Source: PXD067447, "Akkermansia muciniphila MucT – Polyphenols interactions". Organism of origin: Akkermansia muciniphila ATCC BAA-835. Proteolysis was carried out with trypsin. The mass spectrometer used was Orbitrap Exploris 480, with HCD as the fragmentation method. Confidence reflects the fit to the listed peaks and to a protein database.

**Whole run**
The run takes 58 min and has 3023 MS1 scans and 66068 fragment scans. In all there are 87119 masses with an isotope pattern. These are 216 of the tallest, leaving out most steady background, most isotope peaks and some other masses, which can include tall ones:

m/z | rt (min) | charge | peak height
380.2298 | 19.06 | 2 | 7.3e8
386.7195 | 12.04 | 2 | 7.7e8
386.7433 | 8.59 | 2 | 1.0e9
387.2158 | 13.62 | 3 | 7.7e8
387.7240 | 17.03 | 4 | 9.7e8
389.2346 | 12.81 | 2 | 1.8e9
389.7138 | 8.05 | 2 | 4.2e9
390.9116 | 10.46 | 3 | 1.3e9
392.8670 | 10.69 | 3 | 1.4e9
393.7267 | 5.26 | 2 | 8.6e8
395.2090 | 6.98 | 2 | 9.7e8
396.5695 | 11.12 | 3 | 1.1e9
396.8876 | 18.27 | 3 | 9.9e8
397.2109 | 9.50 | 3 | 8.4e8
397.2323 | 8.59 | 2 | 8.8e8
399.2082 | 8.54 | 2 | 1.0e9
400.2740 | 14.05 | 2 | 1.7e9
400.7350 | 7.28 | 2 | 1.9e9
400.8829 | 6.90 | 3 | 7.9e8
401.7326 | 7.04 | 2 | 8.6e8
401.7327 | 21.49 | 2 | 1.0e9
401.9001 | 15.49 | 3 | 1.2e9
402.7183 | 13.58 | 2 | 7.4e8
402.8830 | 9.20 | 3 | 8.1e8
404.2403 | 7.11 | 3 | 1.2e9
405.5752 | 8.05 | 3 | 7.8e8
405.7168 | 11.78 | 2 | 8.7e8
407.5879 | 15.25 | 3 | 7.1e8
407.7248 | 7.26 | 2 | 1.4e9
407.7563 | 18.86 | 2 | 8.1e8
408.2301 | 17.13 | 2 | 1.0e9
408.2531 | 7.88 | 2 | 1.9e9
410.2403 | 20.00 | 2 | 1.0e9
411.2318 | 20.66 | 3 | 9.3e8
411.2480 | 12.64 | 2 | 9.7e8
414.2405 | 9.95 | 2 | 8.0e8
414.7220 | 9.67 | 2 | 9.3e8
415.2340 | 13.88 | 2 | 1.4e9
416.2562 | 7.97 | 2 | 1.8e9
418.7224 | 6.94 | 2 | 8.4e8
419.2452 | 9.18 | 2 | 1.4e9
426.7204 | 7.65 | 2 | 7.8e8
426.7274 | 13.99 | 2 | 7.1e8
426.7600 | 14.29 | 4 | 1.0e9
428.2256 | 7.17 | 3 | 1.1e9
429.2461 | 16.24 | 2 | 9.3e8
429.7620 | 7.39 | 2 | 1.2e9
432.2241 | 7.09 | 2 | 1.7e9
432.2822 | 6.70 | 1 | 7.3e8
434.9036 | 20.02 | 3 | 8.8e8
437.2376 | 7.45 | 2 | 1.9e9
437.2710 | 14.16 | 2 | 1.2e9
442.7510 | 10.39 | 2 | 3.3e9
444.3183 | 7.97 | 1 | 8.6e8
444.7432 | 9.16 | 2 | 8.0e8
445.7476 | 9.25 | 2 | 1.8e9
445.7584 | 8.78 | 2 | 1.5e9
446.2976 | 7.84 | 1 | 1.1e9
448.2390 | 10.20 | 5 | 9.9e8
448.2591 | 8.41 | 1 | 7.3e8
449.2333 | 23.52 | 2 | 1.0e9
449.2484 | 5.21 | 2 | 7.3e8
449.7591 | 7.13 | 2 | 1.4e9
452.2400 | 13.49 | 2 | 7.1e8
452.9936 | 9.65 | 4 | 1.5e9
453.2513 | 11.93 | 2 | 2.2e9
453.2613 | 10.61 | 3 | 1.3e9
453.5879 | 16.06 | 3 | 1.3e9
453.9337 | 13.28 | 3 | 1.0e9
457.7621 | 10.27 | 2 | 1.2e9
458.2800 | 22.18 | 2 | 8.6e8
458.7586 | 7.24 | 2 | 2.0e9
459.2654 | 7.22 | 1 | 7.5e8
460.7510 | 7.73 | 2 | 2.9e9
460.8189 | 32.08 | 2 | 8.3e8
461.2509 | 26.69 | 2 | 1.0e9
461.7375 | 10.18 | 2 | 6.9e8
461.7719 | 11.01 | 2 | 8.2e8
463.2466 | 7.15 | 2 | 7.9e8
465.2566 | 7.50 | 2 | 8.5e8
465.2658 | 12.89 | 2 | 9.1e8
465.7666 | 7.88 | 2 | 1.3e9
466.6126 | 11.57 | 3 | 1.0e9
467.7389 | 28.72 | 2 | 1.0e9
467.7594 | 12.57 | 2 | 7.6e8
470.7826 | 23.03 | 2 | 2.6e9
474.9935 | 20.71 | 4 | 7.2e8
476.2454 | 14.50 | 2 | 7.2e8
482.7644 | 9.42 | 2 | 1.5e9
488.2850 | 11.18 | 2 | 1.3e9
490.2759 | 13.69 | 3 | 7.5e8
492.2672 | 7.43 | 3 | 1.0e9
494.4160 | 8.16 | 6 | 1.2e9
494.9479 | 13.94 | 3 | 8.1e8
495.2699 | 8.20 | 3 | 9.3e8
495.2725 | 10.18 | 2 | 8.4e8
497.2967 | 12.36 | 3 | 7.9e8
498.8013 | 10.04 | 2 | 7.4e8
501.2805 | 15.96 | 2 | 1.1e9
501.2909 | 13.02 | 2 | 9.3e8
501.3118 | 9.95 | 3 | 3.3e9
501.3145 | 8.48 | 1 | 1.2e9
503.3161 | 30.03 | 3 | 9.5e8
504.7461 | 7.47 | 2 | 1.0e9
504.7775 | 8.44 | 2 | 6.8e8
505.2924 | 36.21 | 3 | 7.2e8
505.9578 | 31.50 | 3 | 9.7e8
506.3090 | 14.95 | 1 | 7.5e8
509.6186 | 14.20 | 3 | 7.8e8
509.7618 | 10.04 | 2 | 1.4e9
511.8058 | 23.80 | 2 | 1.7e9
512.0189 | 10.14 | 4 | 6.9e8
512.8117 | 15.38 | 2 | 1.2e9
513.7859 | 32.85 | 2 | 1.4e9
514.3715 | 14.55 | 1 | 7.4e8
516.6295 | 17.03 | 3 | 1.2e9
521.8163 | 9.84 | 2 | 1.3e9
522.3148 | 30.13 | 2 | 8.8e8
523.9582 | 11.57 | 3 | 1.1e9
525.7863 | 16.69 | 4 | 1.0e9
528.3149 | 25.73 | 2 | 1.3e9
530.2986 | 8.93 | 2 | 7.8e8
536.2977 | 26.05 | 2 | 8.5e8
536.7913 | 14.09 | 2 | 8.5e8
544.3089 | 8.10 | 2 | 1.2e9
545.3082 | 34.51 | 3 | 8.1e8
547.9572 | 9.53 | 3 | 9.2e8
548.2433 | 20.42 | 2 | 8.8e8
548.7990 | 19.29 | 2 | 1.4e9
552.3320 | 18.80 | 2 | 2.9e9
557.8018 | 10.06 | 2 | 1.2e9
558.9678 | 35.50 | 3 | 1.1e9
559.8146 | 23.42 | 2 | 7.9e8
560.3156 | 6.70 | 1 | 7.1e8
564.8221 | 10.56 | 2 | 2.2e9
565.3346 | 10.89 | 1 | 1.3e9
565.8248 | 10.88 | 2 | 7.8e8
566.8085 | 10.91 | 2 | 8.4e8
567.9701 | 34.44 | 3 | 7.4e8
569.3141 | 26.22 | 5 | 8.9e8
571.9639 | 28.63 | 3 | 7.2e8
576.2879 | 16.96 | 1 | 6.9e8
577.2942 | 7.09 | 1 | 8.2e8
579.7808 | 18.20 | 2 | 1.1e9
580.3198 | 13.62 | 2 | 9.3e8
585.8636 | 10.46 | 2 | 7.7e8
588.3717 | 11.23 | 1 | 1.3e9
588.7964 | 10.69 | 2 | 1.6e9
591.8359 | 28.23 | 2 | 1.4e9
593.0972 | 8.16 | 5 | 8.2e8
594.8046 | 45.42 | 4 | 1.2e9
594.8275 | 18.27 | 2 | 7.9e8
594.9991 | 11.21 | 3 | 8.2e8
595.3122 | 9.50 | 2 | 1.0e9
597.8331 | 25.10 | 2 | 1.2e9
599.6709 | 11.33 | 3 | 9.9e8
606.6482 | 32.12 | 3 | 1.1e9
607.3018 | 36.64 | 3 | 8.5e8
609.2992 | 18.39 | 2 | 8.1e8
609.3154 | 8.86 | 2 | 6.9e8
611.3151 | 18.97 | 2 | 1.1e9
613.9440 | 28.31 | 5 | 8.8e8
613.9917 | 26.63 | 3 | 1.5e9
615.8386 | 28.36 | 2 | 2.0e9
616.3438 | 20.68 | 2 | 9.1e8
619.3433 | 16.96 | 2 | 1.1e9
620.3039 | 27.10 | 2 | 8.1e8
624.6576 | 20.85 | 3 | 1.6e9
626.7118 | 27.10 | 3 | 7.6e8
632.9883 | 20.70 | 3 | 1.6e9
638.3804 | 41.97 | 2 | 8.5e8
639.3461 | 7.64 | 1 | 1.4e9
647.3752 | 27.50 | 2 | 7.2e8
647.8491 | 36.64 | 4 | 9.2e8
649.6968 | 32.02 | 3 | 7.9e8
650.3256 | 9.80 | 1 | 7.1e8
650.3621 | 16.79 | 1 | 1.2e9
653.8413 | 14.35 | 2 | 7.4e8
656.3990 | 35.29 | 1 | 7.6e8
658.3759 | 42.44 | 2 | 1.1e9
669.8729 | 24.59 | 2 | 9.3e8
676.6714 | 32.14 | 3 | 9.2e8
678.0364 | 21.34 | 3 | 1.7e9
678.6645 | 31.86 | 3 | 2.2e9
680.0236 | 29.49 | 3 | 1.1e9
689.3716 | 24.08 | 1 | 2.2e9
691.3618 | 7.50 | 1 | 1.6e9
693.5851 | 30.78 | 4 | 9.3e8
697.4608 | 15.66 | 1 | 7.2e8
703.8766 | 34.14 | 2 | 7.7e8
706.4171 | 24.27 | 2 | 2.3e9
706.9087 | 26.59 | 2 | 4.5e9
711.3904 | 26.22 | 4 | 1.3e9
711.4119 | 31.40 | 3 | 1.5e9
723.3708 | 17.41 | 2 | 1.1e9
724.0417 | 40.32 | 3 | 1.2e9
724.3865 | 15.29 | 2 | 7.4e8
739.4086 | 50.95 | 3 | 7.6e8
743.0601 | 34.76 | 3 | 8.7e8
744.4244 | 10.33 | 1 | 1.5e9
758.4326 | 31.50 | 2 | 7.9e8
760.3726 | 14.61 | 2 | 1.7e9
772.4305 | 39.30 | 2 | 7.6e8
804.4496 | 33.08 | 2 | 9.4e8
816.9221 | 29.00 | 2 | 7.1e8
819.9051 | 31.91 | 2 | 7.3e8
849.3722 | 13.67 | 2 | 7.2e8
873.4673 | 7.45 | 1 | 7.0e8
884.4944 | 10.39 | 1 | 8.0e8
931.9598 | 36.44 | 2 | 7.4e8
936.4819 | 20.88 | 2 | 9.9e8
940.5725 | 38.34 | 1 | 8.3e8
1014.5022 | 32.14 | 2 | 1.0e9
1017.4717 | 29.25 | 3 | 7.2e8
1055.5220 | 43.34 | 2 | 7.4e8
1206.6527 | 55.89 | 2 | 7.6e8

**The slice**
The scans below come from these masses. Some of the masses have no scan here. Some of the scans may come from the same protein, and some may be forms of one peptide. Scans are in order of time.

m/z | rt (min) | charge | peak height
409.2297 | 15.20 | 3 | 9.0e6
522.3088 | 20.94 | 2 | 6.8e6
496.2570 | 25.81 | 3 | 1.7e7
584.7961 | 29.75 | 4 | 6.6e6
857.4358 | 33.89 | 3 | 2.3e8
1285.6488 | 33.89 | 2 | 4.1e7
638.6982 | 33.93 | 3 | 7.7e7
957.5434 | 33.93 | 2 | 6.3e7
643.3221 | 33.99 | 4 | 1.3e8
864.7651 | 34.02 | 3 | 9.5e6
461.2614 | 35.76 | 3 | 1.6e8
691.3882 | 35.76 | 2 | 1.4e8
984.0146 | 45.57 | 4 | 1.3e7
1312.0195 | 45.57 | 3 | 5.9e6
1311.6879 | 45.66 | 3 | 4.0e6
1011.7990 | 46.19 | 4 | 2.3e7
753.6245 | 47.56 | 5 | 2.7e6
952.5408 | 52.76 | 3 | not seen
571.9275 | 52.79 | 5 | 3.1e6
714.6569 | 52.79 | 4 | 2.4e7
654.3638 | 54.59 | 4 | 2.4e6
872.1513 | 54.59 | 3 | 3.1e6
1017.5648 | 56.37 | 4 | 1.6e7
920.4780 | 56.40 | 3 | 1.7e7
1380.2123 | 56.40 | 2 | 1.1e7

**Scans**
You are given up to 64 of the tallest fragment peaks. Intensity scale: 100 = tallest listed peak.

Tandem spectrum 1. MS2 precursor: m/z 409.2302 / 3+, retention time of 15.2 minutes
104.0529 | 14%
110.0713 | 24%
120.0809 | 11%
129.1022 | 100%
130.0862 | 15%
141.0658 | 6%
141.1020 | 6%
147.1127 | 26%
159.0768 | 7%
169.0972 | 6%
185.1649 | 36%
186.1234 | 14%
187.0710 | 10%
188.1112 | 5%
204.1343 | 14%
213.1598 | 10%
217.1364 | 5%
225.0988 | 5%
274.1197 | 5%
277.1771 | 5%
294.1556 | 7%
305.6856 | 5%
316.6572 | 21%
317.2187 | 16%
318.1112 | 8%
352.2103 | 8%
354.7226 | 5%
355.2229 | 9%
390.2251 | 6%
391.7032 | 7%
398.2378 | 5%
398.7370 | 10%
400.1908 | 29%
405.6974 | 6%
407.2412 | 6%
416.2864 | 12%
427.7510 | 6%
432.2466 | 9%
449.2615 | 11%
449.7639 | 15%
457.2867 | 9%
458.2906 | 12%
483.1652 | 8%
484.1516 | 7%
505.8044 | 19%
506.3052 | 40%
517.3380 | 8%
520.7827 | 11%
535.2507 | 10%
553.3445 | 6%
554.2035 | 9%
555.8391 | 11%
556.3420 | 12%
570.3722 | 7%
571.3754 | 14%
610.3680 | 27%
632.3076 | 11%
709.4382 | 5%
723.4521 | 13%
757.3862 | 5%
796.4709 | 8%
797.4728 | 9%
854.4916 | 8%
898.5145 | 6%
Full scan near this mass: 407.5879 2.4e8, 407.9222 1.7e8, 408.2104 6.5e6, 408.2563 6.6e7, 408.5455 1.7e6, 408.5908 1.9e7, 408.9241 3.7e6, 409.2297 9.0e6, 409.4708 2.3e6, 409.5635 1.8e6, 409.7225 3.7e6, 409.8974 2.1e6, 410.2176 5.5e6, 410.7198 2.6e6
Proposed peptide: GKGEMIGHVLGK
ID confidence: 99%
Alternative assignments: none
Peak labels:
y1-H2O	129.1022
y6	610.3680
y1	147.1127
Imm-H	110.0713
y3	317.2187
y1-NH3	130.0862
Imm-M	104.0529
y2	204.1343
b2	186.1234
y7	723.4521
y4	416.2864
y10++	520.7827
y8	854.4916
int GEM	318.1112
int GHV	294.1556
y8++	427.7510
int IGHV	407.2412
y11+++	390.2251
b8++	405.6974
y5	553.3445
b2-NH3	169.0972
y5++	277.1771
y6++	305.6856

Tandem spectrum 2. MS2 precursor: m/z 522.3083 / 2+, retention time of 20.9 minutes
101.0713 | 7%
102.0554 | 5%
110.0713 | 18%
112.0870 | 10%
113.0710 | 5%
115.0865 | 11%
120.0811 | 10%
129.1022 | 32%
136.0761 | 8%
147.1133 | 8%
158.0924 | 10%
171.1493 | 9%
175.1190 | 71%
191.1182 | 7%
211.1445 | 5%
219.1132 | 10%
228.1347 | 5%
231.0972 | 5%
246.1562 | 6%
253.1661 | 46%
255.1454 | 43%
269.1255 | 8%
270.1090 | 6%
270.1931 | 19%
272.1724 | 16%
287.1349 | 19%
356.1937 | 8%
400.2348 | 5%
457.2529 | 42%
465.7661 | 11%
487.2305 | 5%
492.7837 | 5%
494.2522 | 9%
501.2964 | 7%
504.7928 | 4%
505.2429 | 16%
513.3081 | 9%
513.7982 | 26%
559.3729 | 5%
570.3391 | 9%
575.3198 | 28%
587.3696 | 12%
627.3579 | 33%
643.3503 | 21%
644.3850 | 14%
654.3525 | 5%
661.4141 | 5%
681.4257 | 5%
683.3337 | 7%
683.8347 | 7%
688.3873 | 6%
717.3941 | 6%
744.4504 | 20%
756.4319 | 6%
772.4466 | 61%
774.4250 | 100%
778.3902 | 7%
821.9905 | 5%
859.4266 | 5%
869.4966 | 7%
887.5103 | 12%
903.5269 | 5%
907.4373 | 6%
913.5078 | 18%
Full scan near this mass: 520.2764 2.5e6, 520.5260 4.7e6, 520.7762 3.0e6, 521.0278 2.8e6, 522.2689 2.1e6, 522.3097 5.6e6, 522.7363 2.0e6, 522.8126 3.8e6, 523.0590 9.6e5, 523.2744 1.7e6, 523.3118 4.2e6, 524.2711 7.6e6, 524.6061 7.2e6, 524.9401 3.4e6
Proposed peptide: LRFGIGQPR
ID confidence: 99%
Alternative assignments: none
Peak labels:
y7	774.4250
y1	175.1190
b7	772.4466
b2-NH3	253.1661
y2-NH3	255.1454
y4	457.2529
y6	627.3579
parent-NH3++	513.7982
a7	744.4504
b2	270.1931
y8-NH3	913.5078
y2	272.1724
b6	644.3850
b5	587.3696
y8++	465.7661
y1-NH3	158.0924
Imm-F	120.0811
Imm-R-NH3	112.0870
parent-H2O++	513.3081
y5	570.3391
int GIGQ	356.1937
Imm-Q	101.0713
b8	869.4966
int GIG	228.1347
y3	400.2348
a5	559.3729

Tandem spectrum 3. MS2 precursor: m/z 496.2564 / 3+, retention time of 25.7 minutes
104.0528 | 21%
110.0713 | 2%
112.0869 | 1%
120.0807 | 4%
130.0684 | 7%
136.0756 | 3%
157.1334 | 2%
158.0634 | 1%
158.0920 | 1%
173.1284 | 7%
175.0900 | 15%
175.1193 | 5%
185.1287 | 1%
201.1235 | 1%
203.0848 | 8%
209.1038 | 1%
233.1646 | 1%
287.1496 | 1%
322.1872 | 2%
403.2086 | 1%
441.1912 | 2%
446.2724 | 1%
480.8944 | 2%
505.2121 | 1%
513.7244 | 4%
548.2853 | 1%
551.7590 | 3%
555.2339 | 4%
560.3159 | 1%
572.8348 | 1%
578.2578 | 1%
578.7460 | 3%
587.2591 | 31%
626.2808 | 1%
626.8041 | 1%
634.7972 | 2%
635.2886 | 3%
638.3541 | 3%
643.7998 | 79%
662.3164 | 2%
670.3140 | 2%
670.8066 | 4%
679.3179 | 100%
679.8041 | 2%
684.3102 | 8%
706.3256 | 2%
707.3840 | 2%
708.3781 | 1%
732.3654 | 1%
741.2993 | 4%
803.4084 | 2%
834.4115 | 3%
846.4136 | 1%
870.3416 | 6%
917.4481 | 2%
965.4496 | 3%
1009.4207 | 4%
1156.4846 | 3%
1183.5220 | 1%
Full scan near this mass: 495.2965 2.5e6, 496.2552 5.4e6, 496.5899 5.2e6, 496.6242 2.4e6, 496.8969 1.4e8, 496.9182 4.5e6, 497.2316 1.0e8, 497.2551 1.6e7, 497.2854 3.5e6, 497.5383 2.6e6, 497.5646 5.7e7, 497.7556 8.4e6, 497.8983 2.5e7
Proposed peptide: SLIAHMGTQEFPR
ID confidence: 90%
Alternative assignments: none
Peak labels:
Imm-M	104.0528
a2	173.1284
y1	175.1193
Imm-F	120.0807
y8	965.4496
y7	834.4115
y9++	551.7590
Imm-H	110.0713
b2	201.1235
y4	548.2853
y1-NH3	158.0920
Imm-R-NH3	112.0869
Probable second peptide in the scan: MALFREGENYCR (3+, m/z 496.90): b2 203.0848, y3 441.1912, y4 555.2339, y6 741.2993, y7 870.3416

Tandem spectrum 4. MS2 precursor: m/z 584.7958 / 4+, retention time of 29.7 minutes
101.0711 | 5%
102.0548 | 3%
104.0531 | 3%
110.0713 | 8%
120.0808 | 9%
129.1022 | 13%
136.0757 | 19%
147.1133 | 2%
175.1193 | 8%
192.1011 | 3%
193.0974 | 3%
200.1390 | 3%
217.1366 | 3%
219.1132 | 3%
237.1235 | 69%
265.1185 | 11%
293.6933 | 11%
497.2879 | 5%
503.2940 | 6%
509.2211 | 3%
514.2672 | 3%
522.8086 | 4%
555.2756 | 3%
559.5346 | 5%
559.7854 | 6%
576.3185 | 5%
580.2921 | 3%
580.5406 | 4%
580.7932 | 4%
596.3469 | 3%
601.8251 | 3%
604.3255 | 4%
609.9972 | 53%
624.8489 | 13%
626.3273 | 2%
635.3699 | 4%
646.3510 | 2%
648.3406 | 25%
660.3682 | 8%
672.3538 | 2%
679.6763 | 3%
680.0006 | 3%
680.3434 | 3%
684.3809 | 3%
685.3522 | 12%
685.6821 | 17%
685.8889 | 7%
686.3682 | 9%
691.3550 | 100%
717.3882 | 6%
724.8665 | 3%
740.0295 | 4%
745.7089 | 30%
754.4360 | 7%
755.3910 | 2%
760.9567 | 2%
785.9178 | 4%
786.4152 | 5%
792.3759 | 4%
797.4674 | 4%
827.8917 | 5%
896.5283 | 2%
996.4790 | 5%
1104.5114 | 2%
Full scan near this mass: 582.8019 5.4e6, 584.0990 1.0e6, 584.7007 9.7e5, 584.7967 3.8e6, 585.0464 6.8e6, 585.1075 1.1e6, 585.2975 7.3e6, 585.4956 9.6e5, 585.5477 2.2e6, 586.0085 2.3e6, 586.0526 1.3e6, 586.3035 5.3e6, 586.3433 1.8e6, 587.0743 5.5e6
Proposed peptide: TYEDTRHNAGFMVLDRLAAR
ID confidence: 99%
Alternative assignments: none
Peak labels:
y18+++	691.3550
a2	237.1235
y16+++	609.9972
y19+++	745.7089
y17+++	648.3406
Imm-Y	136.0757
y11++	624.8489
b2	265.1185
y5++	293.6933
Imm-F	120.0808
Imm-H	110.0713
y1	175.1193
y12++	660.3682
y19++++ iso1	559.7854
y13++	717.3882
y14++ iso1	786.4152
y15+++	576.3185
y19++++	559.5346
y14++	785.9178
parent-NH3++++ iso1	580.7932
y9++	522.8086
y7-NH3	797.4674
parent-NH3++++	580.5406
y6-NH3	684.3809
b8++	509.2211
Imm-E	102.0548
parent-H2O++++	580.2921
Imm-M	104.0531
y8-NH3	896.5283

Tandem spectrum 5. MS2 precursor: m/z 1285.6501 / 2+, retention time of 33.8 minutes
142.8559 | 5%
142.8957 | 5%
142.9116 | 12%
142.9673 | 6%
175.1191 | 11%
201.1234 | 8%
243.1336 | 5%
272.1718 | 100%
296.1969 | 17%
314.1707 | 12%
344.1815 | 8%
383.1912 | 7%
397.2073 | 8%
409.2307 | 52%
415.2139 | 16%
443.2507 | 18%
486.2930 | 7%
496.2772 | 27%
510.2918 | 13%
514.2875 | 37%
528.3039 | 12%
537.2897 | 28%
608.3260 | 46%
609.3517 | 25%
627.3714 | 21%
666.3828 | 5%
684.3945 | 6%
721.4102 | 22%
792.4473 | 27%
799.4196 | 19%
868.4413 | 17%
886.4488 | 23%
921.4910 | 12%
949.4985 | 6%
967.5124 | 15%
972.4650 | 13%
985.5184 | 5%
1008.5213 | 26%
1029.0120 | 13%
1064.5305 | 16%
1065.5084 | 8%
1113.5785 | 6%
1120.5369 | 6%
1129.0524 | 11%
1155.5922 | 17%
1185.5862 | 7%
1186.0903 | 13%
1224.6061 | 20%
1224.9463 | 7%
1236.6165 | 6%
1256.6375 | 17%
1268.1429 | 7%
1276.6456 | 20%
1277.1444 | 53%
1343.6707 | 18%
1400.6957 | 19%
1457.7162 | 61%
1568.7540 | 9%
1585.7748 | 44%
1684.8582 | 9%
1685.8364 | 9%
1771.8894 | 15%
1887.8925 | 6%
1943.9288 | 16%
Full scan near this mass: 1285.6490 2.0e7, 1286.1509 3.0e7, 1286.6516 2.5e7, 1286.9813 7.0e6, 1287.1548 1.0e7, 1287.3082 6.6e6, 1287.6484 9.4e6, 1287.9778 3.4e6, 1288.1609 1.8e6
Proposed peptide: VTIEALGDSVQGGSTFSEALAQHPR
ID confidence: 99%
Alternative assignments: none
Peak labels:
y2	272.1718
y14	1457.7162
parent-NH3++	1277.1444
y3	409.2307
y5	608.3260
y15	1585.7748
b5	514.2875
y4	537.2897
b5-H2O	496.2772
y7	792.4473
y9	1008.5213
b9	886.4488
y6	721.4102
b6	627.3714
parent-H2O++	1276.6456
y13	1400.6957
b8	799.4196
y12	1343.6707
b4	443.2507
b9-H2O	868.4413
y10	1155.5922
b3-H2O	296.1969
y11	1256.6375
y21++	1064.5305
y19	1943.9288
b10-H2O	967.5124
y19++	972.4650
y20++	1029.0120
y23++ iso1	1186.0903
y8	921.4910
int IEA	314.1707
y22++	1129.0524
y1	175.1191
y15-NH3	1568.7540
int TIE	344.1815
b2	201.1234
a5	486.2930
y23++	1185.5862
b7	684.3945
b11	1113.5785
y22-NH3++	1120.5369
int IE	243.1336
b10	985.5184
b7-H2O	666.3828

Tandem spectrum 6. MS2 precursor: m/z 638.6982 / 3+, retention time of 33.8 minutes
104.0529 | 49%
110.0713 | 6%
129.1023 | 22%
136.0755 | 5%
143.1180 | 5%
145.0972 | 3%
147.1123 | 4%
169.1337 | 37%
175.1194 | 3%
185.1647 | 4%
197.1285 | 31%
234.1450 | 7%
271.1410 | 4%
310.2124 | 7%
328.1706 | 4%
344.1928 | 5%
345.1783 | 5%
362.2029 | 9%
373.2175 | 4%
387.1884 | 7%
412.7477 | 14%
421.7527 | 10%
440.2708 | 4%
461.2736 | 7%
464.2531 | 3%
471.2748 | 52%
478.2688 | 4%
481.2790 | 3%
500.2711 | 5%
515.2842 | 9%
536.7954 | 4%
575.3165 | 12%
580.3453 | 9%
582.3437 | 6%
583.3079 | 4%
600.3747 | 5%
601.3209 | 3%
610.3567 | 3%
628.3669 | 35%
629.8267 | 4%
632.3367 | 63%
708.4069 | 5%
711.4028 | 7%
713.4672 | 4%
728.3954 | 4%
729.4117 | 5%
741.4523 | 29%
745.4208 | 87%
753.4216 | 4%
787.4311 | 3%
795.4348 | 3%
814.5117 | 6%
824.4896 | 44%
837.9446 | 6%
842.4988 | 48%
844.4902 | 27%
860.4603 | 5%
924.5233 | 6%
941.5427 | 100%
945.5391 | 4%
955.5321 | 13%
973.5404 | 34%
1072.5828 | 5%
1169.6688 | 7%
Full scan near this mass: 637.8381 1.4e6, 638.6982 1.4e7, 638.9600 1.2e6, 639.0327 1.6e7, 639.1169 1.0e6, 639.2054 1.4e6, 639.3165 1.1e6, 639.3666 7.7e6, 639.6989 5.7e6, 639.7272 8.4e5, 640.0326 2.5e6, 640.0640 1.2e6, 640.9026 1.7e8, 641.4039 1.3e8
Proposed peptide: KIDSALLTMPVIGNVQSK
ID confidence: 99%
Alternative assignments: none
Peak labels:
y9	941.5427
y7	745.4208
y6	632.3367
y9++	471.2748
Imm-M	104.0529
b8	842.4988
b8-H2O	824.4896
int PV-CO	169.1337
b6	628.3669
b9	973.5404
int PV	197.1285
b7	741.4523
y8	844.4902
y1-H2O	129.1023
b8-H2O++	412.7477
b9-H2O	955.5321
y5	575.3165
b8++	421.7527
b5	515.2842
y3	362.2029
int PVIGNV	580.3453
int PVI	310.2124
b11	1169.6688
y2	234.1450
int IDSA	387.1884
y4	461.2736
y9-NH3	924.5233
y3-NH3	345.1783
y3-H2O	344.1928
y10	1072.5828
a6	600.3747
y1	147.1123
a9	945.5391
y7-NH3	728.3954
int MPV	328.1706
b9-H2O++	478.2688
y7++	373.2175
int GNV	271.1410
y10++	536.7954
int PVIGN	481.2790
b6-H2O	610.3567

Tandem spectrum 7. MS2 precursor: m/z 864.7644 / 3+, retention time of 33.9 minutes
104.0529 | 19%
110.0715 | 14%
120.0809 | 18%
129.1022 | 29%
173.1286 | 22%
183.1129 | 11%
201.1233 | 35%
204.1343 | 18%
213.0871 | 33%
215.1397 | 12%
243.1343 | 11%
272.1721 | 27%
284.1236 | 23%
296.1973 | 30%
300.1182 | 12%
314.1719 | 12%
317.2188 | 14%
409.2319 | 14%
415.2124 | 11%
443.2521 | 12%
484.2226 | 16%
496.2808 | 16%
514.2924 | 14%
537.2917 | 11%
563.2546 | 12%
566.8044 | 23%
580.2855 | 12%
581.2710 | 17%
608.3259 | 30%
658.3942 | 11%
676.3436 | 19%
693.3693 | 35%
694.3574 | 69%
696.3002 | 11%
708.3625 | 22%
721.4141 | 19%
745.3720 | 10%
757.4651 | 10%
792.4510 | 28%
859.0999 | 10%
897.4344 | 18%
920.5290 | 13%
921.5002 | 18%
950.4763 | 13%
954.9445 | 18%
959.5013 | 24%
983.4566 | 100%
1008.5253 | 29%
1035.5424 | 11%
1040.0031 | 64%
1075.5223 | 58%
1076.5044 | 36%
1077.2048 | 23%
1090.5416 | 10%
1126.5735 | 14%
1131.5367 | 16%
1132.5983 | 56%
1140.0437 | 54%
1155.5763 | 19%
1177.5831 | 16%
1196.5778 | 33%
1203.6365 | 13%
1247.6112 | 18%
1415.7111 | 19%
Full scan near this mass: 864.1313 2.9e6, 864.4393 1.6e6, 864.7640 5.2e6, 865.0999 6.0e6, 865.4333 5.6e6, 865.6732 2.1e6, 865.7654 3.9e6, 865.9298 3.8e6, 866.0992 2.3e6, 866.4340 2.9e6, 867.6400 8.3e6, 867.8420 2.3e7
Proposed peptide: no peptide assigned

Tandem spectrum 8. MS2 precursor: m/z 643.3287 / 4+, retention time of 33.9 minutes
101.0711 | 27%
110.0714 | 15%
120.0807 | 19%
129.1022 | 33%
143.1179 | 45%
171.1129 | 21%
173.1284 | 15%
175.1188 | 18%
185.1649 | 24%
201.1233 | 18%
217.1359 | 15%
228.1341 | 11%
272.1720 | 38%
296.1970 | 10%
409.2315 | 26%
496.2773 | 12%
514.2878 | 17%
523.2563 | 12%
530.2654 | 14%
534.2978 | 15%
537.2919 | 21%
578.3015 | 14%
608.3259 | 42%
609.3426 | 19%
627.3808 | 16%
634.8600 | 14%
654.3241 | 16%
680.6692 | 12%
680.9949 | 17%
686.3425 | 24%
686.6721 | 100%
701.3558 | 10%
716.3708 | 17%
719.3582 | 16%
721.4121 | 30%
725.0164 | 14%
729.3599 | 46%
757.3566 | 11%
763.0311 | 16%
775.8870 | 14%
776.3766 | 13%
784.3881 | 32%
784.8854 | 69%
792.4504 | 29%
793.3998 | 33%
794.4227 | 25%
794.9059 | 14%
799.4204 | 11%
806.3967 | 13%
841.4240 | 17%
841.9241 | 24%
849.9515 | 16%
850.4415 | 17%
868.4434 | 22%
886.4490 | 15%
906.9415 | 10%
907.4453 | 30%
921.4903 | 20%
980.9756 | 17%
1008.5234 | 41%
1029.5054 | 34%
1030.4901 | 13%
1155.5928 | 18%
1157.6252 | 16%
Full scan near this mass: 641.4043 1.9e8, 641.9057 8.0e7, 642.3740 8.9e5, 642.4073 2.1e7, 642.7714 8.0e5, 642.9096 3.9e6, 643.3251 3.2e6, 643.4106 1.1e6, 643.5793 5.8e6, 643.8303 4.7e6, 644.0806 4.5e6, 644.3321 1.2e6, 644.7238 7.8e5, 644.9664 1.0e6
Same neutral mass as scan 5, in a different charge state and at about the same time. The peaks in common include that scan's y3, y4, y5, y6, y7, y8, y9 and y10.
Proposed peptide: VTIEALGDSVQGGSTFSEALAQHPR
ID confidence: 99%
Alternative assignments: none
Peak labels:
y15-NH3++	784.8854
y14++	729.3599
int LG-CO	143.1179
y5	608.3259
y9	1008.5234
y2	272.1720
y15++	793.3998
y15-H2O++	784.3881
y6	721.4121
y7	792.4504
Imm-Q	101.0711
y3	409.2315
y20+++	686.3425
b9-H2O	868.4434
int LG	171.1129
y4	537.2919
y8	921.4903
Imm-F	120.0807
y1	175.1188
y10	1155.5928
b2	201.1233
b5	514.2878
Imm-H	110.0714
b9	886.4490
a2	173.1284
y10++	578.3015
b5-H2O	496.2773
int VQ	228.1341
b8	799.4204
b3-H2O	296.1970

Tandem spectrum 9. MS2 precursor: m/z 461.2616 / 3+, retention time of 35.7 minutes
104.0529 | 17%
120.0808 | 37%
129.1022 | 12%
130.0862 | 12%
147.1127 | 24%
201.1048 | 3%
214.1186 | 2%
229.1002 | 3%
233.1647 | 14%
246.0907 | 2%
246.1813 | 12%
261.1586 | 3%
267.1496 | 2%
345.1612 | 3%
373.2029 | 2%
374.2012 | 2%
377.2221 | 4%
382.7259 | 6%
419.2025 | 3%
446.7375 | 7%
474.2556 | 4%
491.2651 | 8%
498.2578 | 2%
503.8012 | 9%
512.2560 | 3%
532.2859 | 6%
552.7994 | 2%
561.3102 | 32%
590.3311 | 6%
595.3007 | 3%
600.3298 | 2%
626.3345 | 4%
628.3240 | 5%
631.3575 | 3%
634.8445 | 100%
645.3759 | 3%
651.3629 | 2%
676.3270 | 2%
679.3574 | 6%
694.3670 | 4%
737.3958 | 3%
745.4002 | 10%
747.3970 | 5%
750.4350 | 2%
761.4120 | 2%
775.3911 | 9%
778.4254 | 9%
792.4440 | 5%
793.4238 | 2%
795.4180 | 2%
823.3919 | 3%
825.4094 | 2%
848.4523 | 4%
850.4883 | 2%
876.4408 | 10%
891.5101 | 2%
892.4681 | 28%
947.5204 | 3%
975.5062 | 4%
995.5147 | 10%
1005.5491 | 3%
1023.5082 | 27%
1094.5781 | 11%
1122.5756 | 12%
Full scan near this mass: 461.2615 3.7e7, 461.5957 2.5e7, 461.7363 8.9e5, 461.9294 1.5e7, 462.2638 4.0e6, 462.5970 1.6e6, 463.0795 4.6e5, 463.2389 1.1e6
Proposed peptide: IFDRLFVNMVK
ID confidence: 99%
Alternative assignments: none
Peak labels:
y10++	634.8445
Imm-F	120.0808
y9++	561.3102
y1	147.1127
Imm-M	104.0529
a2	233.1647
y2	246.1813
y1-H2O	129.1022
y1-NH3	130.0862
y8++	503.8012
y4	491.2651
y5	590.3311
b4	532.2859
b6	792.4440
y3	377.2221
y10-NH3++	626.3345
int FDR	419.2025
b8	1005.5491
int VNM	345.1612
b5	645.3759
y6	737.3958
b2	261.1586
int VN	214.1186
y7	850.4883
int NM	246.0907
b7	891.5101
y9-NH3++	552.7994

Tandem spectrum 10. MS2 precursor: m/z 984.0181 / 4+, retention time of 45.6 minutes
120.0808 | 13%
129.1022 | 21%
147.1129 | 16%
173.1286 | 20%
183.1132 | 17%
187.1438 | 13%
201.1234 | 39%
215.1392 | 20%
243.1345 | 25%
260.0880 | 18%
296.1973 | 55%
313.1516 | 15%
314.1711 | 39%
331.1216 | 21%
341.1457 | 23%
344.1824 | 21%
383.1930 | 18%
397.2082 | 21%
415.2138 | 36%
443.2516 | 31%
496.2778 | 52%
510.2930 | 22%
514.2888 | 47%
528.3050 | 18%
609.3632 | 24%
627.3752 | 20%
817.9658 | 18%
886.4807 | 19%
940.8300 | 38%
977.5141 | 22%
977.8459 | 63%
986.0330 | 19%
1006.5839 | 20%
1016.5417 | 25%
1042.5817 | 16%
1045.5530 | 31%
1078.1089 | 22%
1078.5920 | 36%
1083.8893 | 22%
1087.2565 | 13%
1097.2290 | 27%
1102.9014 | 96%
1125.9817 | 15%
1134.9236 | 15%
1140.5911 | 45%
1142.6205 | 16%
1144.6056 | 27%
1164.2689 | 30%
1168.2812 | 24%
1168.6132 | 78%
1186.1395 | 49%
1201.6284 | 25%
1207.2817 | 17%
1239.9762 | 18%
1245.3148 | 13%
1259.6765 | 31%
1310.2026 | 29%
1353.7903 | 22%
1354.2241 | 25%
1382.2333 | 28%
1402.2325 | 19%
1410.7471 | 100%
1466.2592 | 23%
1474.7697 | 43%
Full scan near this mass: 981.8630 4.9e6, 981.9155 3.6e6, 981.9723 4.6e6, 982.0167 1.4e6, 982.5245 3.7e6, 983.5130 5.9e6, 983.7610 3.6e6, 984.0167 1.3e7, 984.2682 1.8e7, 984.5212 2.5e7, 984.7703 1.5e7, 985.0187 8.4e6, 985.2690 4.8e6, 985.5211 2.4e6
Against scan 8, this peptide measures about 1362.76 Da heavier. Shared peaks include scan 8's b2 and b5. Moved by the same mass, divided by the ion's charge: that scan's y10++ to 1259.6765 (y21++ here), y14++ to 1410.7471 (y25++ here), y15++ to 1474.7697 (y26++ here), y20+++ to 1140.5911 (y31+++ here).
Proposed peptide: VTIEALGDSVQGGSTFSEALAQHPRIFDRLFVNMVK
ID confidence: 99%
Alternative assignments: none
Peak labels:
y25++	1410.7471
y30+++	1102.9014
b3-H2O	296.1973
b5-H2O	496.2778
y20++	1186.1395
b5	514.2888
y31+++	1140.5911
y26++	1474.7697
b2	201.1234
int IEA	314.1711
y25+++	940.8300
y28+++	1045.5530
b4	443.2516
y21++	1259.6765
y32+++	1164.2689
y22++	1310.2026
y24++	1382.2333
y27+++	1016.5417
int IE	243.1345
b6-H2O	609.3632
y26-NH3++	1466.2592
y16-NH3++	977.5141
y18++	1078.1089
y29+++	1083.8893
int TIE	344.1824
y1-H2O	129.1022
int TI	215.1392
a2	173.1286
y8	1006.5839
b6	627.3752
y14++	886.4807
y16++	986.0330
y25-NH3++	1402.2325
y13++	817.9658
int GDS	260.0880
y33+++	1207.2817
b2-H2O	183.1132
y19++	1142.6205
y17++	1042.5817
y1	147.1129
Imm-F	120.0808
int TI-CO	187.1438

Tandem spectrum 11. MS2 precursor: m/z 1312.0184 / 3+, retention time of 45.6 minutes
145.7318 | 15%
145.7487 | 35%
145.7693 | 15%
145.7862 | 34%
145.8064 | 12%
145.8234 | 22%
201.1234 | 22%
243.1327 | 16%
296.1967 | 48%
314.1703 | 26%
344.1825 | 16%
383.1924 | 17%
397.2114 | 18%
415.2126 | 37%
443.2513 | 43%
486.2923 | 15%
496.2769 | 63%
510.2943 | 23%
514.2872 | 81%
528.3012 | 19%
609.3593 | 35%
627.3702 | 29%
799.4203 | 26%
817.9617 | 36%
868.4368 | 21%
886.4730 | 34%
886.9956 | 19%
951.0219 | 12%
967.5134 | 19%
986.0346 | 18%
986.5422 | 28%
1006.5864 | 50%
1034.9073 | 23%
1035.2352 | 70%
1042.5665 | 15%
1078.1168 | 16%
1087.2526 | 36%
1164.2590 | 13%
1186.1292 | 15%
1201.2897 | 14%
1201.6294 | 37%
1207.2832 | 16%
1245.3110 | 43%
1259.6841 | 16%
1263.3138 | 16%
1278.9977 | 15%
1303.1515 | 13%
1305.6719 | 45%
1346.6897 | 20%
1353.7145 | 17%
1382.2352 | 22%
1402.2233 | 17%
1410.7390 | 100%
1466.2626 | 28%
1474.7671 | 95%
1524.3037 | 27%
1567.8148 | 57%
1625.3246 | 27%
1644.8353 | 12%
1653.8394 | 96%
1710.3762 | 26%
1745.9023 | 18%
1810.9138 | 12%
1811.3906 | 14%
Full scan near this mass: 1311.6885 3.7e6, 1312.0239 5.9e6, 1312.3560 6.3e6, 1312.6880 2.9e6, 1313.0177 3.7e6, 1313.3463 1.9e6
Proposed peptide: VTIEALGDSVQGGSTFSEALAQHPRIFDRLFVNMVK as its M+1 isotope
ID confidence: 99%
Alternative assignments: none
Peak labels:
y25++	1410.7390
y30++	1653.8394
y26++	1474.7671
b5	514.2872
b5-H2O	496.2769
y28++	1567.8148
y8	1006.5864
b3-H2O	296.1967
parent-H2O+++	1305.6719
b4	443.2513
y13++	817.9617
b6-H2O	609.3593
b6	627.3702
y26-NH3++	1466.2626
y16++ iso1	986.5422
y27++	1524.3037
y29++	1625.3246
y31++	1710.3762
b8	799.4203
int IEA	314.1703
y24++	1382.2352
b2	201.1234
b9-H2O	868.4368
b10-H2O	967.5134
y16++	986.0346
y32++	1745.9023
y25-NH3++	1402.2233
y23++	1353.7145
y18++	1078.1168
y21++	1259.6841
int TIE	344.1825
y33+++	1207.2832
int IE	243.1327
a5	486.2923
y20++	1186.1292
y30-H2O++	1644.8353

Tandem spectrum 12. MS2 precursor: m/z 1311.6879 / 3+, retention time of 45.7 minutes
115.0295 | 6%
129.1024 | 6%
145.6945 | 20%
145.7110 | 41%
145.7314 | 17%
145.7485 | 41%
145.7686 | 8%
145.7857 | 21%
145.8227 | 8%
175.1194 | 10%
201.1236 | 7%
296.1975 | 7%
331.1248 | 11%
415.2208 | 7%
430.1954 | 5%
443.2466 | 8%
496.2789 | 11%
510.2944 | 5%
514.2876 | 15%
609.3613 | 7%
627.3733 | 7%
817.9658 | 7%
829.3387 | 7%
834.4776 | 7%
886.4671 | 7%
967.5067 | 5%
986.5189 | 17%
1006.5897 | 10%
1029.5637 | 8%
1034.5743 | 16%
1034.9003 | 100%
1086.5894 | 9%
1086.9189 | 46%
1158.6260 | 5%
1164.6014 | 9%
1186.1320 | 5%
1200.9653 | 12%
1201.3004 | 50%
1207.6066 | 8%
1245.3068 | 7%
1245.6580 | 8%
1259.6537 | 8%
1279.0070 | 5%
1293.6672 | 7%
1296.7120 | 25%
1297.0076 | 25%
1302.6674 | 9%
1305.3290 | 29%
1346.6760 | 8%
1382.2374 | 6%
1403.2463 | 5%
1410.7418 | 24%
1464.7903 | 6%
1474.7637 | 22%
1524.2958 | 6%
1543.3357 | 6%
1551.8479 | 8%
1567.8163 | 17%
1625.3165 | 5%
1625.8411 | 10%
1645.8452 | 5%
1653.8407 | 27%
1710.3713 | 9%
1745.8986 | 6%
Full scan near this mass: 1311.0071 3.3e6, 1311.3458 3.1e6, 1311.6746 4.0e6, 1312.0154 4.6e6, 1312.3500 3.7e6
Same neutral mass as scan 10, at another charge and at about the same time. Shared peaks include scan 10's b5, b6, y8, y13++, y20++, y24++, y25++ and y26++.
Proposed peptide: VTIEALGDSVQGGSTFSEALAQHPRIFDRLFVNMVK
ID confidence: 90%
Alternative assignments: none
Peak labels:
y30++	1653.8407
y25++	1410.7418
y26++	1474.7637
y28++	1567.8163
b5	514.2876
b5-H2O	496.2789
y8	1006.5897
y31++	1710.3713
b4	443.2466
int TIEA	415.2208
b6	627.3733
b6-H2O	609.3613
y13++	817.9658
b3-H2O	296.1975
b2	201.1236
y24++	1382.2374
y27++	1524.2958
y1-H2O	129.1024
y32++	1745.8986
y20++	1186.1320
y29++	1625.3165
b10-H2O	967.5067
int DSVQ	430.1954

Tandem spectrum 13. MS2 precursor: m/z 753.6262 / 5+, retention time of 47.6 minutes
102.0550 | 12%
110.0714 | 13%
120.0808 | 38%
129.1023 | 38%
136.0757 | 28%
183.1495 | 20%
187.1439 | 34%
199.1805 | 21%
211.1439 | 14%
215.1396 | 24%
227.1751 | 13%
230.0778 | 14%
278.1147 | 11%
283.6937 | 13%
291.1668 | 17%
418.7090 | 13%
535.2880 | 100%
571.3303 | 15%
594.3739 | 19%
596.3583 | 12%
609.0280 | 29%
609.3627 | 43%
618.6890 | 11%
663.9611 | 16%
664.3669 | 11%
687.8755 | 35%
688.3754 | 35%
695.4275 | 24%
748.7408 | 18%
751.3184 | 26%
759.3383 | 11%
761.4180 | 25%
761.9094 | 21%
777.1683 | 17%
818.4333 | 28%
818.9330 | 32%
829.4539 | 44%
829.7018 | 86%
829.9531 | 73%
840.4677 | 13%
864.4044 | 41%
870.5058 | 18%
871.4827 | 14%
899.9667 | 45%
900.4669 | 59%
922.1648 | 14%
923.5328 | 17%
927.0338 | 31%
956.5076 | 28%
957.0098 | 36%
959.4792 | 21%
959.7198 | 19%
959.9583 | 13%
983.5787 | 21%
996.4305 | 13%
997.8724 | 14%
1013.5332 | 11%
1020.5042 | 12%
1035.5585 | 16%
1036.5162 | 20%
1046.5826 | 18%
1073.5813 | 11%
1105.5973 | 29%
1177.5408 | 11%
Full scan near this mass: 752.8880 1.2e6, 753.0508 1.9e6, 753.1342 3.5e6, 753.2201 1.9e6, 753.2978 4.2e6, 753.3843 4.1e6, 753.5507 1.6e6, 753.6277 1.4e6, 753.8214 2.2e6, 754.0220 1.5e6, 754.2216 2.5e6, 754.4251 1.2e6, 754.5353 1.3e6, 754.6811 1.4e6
Proposed peptide: unknown

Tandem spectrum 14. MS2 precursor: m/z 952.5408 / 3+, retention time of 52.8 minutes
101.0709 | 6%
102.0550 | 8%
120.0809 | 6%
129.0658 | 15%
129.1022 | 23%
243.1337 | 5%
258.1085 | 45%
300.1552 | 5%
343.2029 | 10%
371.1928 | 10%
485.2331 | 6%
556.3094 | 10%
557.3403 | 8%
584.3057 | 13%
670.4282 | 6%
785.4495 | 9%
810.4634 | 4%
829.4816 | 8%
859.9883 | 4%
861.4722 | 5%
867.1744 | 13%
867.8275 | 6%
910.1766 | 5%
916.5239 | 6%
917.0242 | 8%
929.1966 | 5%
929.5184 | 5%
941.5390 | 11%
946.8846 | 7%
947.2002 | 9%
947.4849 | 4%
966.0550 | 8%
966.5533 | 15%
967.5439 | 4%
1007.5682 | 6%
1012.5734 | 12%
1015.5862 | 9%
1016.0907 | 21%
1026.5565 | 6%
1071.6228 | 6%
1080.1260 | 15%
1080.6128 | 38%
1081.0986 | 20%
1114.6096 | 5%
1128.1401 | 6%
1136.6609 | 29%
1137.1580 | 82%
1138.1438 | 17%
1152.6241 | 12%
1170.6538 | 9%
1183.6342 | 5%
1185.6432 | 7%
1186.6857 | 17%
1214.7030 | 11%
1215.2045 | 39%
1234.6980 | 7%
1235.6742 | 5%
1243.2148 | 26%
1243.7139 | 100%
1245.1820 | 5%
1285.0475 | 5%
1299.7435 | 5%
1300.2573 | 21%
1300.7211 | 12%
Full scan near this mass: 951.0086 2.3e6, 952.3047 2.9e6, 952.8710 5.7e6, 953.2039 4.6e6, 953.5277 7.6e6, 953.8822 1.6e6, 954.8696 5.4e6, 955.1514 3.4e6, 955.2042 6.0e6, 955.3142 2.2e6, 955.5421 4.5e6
Proposed peptide: AGELGGVLEVVLNRLAEYQEKAQKLK
ID confidence: 90%
Alternative assignments: none
Peak labels:
b3	258.1085
y19++	1136.6609
y22++	1243.2148
y1-H2O	129.1022
y17++ iso1	1016.0907
y16++ iso1	966.5533
y18++	1080.1260
b2	129.0658
b7	584.3057
y21++	1214.7030
a7	556.3094
b4	371.1928
y17++	1015.5862
b22++	1170.6538
y15++ iso1	917.0242
Imm-E	102.0550
y16++	966.0550
y22-NH3++	1234.6980
a2	101.0709
y15++	916.5239
b6	485.2331
y19-NH3++	1128.1401
y23++	1299.7435
int GEL	300.1552
y14++	859.9883

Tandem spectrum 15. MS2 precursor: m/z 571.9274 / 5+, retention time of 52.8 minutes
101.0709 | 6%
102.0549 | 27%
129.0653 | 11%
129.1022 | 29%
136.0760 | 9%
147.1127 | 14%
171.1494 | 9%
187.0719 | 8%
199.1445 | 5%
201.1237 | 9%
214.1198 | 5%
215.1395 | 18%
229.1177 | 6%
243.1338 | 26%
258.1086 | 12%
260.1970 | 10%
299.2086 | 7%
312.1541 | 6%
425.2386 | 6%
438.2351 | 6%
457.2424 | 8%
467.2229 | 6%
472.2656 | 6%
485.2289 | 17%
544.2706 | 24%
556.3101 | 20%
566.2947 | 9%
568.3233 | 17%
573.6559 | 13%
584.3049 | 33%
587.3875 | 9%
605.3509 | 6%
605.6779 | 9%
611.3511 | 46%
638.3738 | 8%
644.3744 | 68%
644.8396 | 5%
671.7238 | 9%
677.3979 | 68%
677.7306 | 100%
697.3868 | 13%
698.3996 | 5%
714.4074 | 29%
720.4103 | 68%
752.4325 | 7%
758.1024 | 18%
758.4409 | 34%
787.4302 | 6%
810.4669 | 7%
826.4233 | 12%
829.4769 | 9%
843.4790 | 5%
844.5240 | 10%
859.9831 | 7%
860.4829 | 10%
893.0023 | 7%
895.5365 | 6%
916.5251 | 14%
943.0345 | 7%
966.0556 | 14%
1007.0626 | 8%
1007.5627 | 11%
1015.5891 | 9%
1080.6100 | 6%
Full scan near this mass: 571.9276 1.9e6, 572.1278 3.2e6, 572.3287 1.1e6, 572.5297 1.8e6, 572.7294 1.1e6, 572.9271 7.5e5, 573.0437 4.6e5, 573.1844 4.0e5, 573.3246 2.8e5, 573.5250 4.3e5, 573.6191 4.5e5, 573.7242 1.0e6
The same neutral mass as scan 14, in a different charge state and at about the same time. The peaks in common include that scan's b2, b3, b7, y14++, y15++, y16++ and y17++.
Proposed peptide: AGELGGVLEVVLNRLAEYQEKAQKLK
ID confidence: 99%
Alternative assignments: none
Peak labels:
y17+++ iso1	677.7306
y16+++	644.3744
y17+++	677.3979
y18+++	720.4103
y15+++	611.3511
y19+++ iso1	758.4409
b7	584.3049
y1-H2O	129.1022
Imm-E	102.0549
int EL	243.1338
a7	556.3101
int EL-CO	215.1395
y19+++	758.1024
y9++	568.3233
y16++	966.0556
y1	147.1127
y15++	916.5251
y14+++	573.6559
b8	697.3868
b9	826.4233
b3	258.1086
b2	129.0653
y7	844.5240
y14++ iso1	860.4829
y2	260.1970
b7-H2O	566.2947
y17++	1015.5891
Imm-Y	136.0760
y5	587.3875
int EV-CO	201.1237
int VV-CO	171.1494
int QEKA	457.2424
int GE	187.0719
y14++	859.9831
b15-NH3++	752.4325
int EV	229.1177
a2	101.0709
b6-H2O	467.2229
int VV	199.1445
int GGV	214.1198

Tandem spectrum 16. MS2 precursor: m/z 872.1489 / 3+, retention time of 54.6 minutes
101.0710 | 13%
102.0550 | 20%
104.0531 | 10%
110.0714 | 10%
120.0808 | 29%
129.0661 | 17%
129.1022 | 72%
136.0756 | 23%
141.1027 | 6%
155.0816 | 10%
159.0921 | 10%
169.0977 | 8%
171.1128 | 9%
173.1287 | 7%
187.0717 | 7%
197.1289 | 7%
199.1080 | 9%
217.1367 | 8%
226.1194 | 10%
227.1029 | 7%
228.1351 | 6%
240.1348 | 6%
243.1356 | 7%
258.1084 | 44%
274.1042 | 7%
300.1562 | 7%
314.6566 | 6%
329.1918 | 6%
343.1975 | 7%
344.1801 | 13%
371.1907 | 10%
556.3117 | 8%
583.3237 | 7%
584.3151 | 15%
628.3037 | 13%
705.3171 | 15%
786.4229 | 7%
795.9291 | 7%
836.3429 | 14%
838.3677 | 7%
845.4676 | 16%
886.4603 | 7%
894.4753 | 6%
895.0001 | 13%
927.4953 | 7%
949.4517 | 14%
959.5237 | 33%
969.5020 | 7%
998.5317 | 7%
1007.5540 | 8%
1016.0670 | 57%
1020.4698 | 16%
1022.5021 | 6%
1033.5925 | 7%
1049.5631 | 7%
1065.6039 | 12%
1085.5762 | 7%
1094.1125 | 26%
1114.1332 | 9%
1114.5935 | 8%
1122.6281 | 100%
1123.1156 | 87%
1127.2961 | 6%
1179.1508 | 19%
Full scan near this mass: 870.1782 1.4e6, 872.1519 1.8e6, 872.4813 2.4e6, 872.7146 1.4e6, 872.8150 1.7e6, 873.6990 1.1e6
Against scan 14, the neutral mass is about 241.18 Da lighter. Recurring here: that scan's b2, b3, b4 and b7. Shifted by that mass, divided by the ion's charge: scan 14's y15++ to 795.9291 (y13++ here), y16++ to 845.4676 (y14++ here), y17++ to 895.0001 (y15++ here), y18++ to 959.5237 (y16++ here), y19++ to 1016.0670 (y17++ here).
Proposed peptide: AGELGGVLEVVLNRLAEYQEKAQK
ID confidence: 90%
Alternative assignments: none
Peak labels:
y20++	1122.6281
y1-H2O	129.1022
y17++	1016.0670
b3	258.1084
y16++	959.5237
y19++	1094.1125
Imm-Y	136.0756
Imm-E	102.0550
y21++	1179.1508
b2	129.0661
y14++	845.4676
b7	584.3151
a2	101.0710
y15++	895.0001
y18++	1065.6039
b4	371.1907
int LG	171.1128
a7	556.3117
y17-NH3++	1007.5540
int GEL	300.1562
int GE	187.0717
a4	343.1975
int EL	243.1356
y13++	795.9291
int LN	228.1351
y7	894.4753

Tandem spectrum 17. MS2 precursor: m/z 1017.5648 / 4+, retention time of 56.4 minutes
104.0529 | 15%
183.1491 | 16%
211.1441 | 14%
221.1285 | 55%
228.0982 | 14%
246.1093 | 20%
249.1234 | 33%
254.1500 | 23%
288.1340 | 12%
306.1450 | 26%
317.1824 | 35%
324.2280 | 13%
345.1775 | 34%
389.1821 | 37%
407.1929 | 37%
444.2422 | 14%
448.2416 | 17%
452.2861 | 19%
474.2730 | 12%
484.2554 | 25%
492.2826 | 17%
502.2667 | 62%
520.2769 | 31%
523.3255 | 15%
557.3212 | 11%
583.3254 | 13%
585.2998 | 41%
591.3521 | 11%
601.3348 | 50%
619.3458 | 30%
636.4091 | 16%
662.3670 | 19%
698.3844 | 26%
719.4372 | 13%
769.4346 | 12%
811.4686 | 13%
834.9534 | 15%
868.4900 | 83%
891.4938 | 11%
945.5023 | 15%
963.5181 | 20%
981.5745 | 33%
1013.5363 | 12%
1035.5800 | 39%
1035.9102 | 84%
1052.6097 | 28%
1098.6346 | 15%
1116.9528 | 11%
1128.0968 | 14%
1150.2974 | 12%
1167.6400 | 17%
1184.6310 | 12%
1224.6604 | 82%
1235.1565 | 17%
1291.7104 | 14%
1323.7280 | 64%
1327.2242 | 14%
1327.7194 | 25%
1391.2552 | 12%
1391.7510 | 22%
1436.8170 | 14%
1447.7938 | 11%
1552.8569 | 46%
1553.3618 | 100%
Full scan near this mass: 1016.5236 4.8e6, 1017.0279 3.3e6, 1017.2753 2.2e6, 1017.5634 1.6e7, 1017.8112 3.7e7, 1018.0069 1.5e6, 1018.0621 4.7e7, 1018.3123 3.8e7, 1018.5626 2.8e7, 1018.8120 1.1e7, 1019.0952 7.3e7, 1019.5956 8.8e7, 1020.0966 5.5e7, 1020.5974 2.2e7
Proposed peptide: TFGTLVTSGVPILQALTITKDTAGNMIVGDAIGLIHDSVK
ID confidence: 99%
Alternative assignments: none
Peak labels:
y30++ iso1	1553.3618
y30+++ iso1	1035.9102
y8	868.4900
y12	1224.6604
y13	1323.7280
b5-H2O	502.2667
a2	221.1285
b6-H2O	601.3348
y30++	1552.8569
y5	585.2998
y30+++	1035.5800
b4	407.1929
b4-H2O	389.1821
int TKD	345.1775
b2	249.1234
y9	981.5745
b5	520.2769
b6	619.3458
y10	1052.6097
y6	698.3844
b3	306.1450
y26++ iso1	1327.7194
int GVP	254.1500
y27++ iso1	1391.7510
int TSG	246.1093
b10	963.5181
y13++	662.3670
int PILQ	452.2861
y11	1167.6400
a5	492.2826
y4	448.2416
y24++	1235.1565
int PILQAL	636.4091
int PI-CO	183.1491
b10-H2O	945.5023
Imm-M	104.0529
int PILQA	523.3255
y22++	1128.0968
int TSG-H2O	228.0982
int PI	211.1441
y14	1436.8170
y25++	1291.7104
y26++	1327.2242
int PIL	324.2280
y7	811.4686
y27++	1391.2552
b3-H2O	288.1340
y23++	1184.6310
y34+++	1150.2974
a6	591.3521
y28++	1447.7938

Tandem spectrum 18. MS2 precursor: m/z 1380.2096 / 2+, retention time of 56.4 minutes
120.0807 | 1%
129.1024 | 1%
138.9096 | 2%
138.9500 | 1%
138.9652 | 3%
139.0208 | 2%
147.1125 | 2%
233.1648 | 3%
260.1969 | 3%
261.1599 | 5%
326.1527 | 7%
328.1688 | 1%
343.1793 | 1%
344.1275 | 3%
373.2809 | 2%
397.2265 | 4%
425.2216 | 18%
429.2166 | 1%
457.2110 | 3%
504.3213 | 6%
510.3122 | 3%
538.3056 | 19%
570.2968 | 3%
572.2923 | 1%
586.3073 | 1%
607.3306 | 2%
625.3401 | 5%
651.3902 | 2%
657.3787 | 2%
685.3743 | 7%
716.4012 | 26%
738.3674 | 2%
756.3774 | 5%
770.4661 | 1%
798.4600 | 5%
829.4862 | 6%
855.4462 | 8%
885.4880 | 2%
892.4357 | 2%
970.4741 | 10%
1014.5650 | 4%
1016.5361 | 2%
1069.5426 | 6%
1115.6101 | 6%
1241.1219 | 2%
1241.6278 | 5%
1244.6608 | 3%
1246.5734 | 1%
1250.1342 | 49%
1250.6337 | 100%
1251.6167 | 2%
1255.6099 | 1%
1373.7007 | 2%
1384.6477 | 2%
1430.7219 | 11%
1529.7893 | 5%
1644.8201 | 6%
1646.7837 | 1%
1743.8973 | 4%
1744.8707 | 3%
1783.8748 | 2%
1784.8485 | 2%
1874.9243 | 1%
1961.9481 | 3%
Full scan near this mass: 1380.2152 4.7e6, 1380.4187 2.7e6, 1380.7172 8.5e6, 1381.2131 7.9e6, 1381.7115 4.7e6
Proposed peptide: LFPPMVISMVDVGEETGQLPDMLLK
ID confidence: 99%
Alternative assignments: none
Peak labels:
y23++ iso1	1250.6337
y23++	1250.1342
y6	716.4012
int PPMVI	538.3056
int PPMV	425.2216
y13	1430.7219
int PPM	326.1527
b6	685.3743
y7	829.4862
y4	504.3213
b10	1115.6101
b2	261.1599
b7	798.4600
y14	1529.7893
int PPMVIS	625.3401
y23-NH3++	1241.6278
y9	1014.5650
y16	1743.8973
int LPDM	457.2110
a2	233.1648
y18	1961.9481
int PDM	344.1275
y11	1244.6608
y2	260.1969
int PDMLL	570.2968
y3	373.2809
y23-H2O++	1241.1219
b17-H2O	1784.8485
b9	1016.5361
a6	657.3787
y12	1373.7007
b8	885.4880
y1	147.1125
y17	1874.9243
Imm-F	120.0807
int PMV	328.1688
a7	770.4661
b5	586.3073
y1-H2O	129.1024

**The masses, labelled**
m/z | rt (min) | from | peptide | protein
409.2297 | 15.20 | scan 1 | GKGEMIGHVLGK | pth
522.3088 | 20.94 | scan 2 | LRFGIGQPR | pth
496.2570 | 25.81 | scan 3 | SLIAHMGTQEFPR | pth
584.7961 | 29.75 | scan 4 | TYEDTRHNAGFMVLDRLAAR | pth
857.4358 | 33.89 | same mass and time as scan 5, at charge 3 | VTIEALGDSVQGGSTFSEALAQHPR | Type II secretion system protein (B2ULL7)
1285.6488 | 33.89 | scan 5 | VTIEALGDSVQGGSTFSEALAQHPR | Type II secretion system protein (B2ULL7)
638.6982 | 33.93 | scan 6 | KIDSALLTMPVIGNVQSK | Type II secretion system protein (B2ULL7)
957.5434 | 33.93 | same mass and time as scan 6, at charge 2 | KIDSALLTMPVIGNVQSK | Type II secretion system protein (B2ULL7)
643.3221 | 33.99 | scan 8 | VTIEALGDSVQGGSTFSEALAQHPR | Type II secretion system protein (B2ULL7)
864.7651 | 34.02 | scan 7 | not assigned | -
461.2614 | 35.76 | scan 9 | IFDRLFVNMVK | Type II secretion system protein (B2ULL7)
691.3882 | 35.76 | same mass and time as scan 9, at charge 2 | IFDRLFVNMVK | Type II secretion system protein (B2ULL7)
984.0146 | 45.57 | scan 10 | VTIEALGDSVQGGSTFSEALAQHPRIFDRLFVNMVK | Type II secretion system protein (B2ULL7)
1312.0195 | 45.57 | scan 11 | VTIEALGDSVQGGSTFSEALAQHPRIFDRLFVNMVK as its M+1 isotope | Type II secretion system protein (B2ULL7)
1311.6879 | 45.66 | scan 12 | VTIEALGDSVQGGSTFSEALAQHPRIFDRLFVNMVK | Type II secretion system protein (B2ULL7)
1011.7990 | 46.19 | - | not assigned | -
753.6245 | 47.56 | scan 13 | not assigned | -
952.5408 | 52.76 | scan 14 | AGELGGVLEVVLNRLAEYQEKAQKLK | Type II secretion system protein (B2ULL7)
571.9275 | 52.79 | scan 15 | AGELGGVLEVVLNRLAEYQEKAQKLK | Type II secretion system protein (B2ULL7)
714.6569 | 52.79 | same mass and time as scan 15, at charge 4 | AGELGGVLEVVLNRLAEYQEKAQKLK | Type II secretion system protein (B2ULL7)
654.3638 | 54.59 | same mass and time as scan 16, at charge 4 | AGELGGVLEVVLNRLAEYQEKAQK | Type II secretion system protein (B2ULL7)
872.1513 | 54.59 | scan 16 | AGELGGVLEVVLNRLAEYQEKAQK | Type II secretion system protein (B2ULL7)
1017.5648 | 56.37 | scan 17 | TFGTLVTSGVPILQALTITKDTAGNMIVGDAIGLIHDSVK | Type II secretion system protein (B2ULL7)
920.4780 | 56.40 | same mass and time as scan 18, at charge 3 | LFPPMVISMVDVGEETGQLPDMLLK | Type II secretion system protein (B2ULL7)
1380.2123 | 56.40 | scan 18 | LFPPMVISMVDVGEETGQLPDMLLK | Type II secretion system protein (B2ULL7)

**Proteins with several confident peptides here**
- Scans 1, 2, 3 and 4: 4 peptides of Peptidyl-tRNA hydrolase (pth, B2UPQ2). These scans cover residues 17-36 and 117-150 of its 190 residues.
- Scans 5, 6, 8, 9, 10, 11, 12, 14, 15, 16, 17 and 18: 8 peptides of Type II secretion system protein (Amuc_1584, B2ULL7). These scans cover residues 114-175, 268-285, 294-333 and 347-371 of its 422 residues.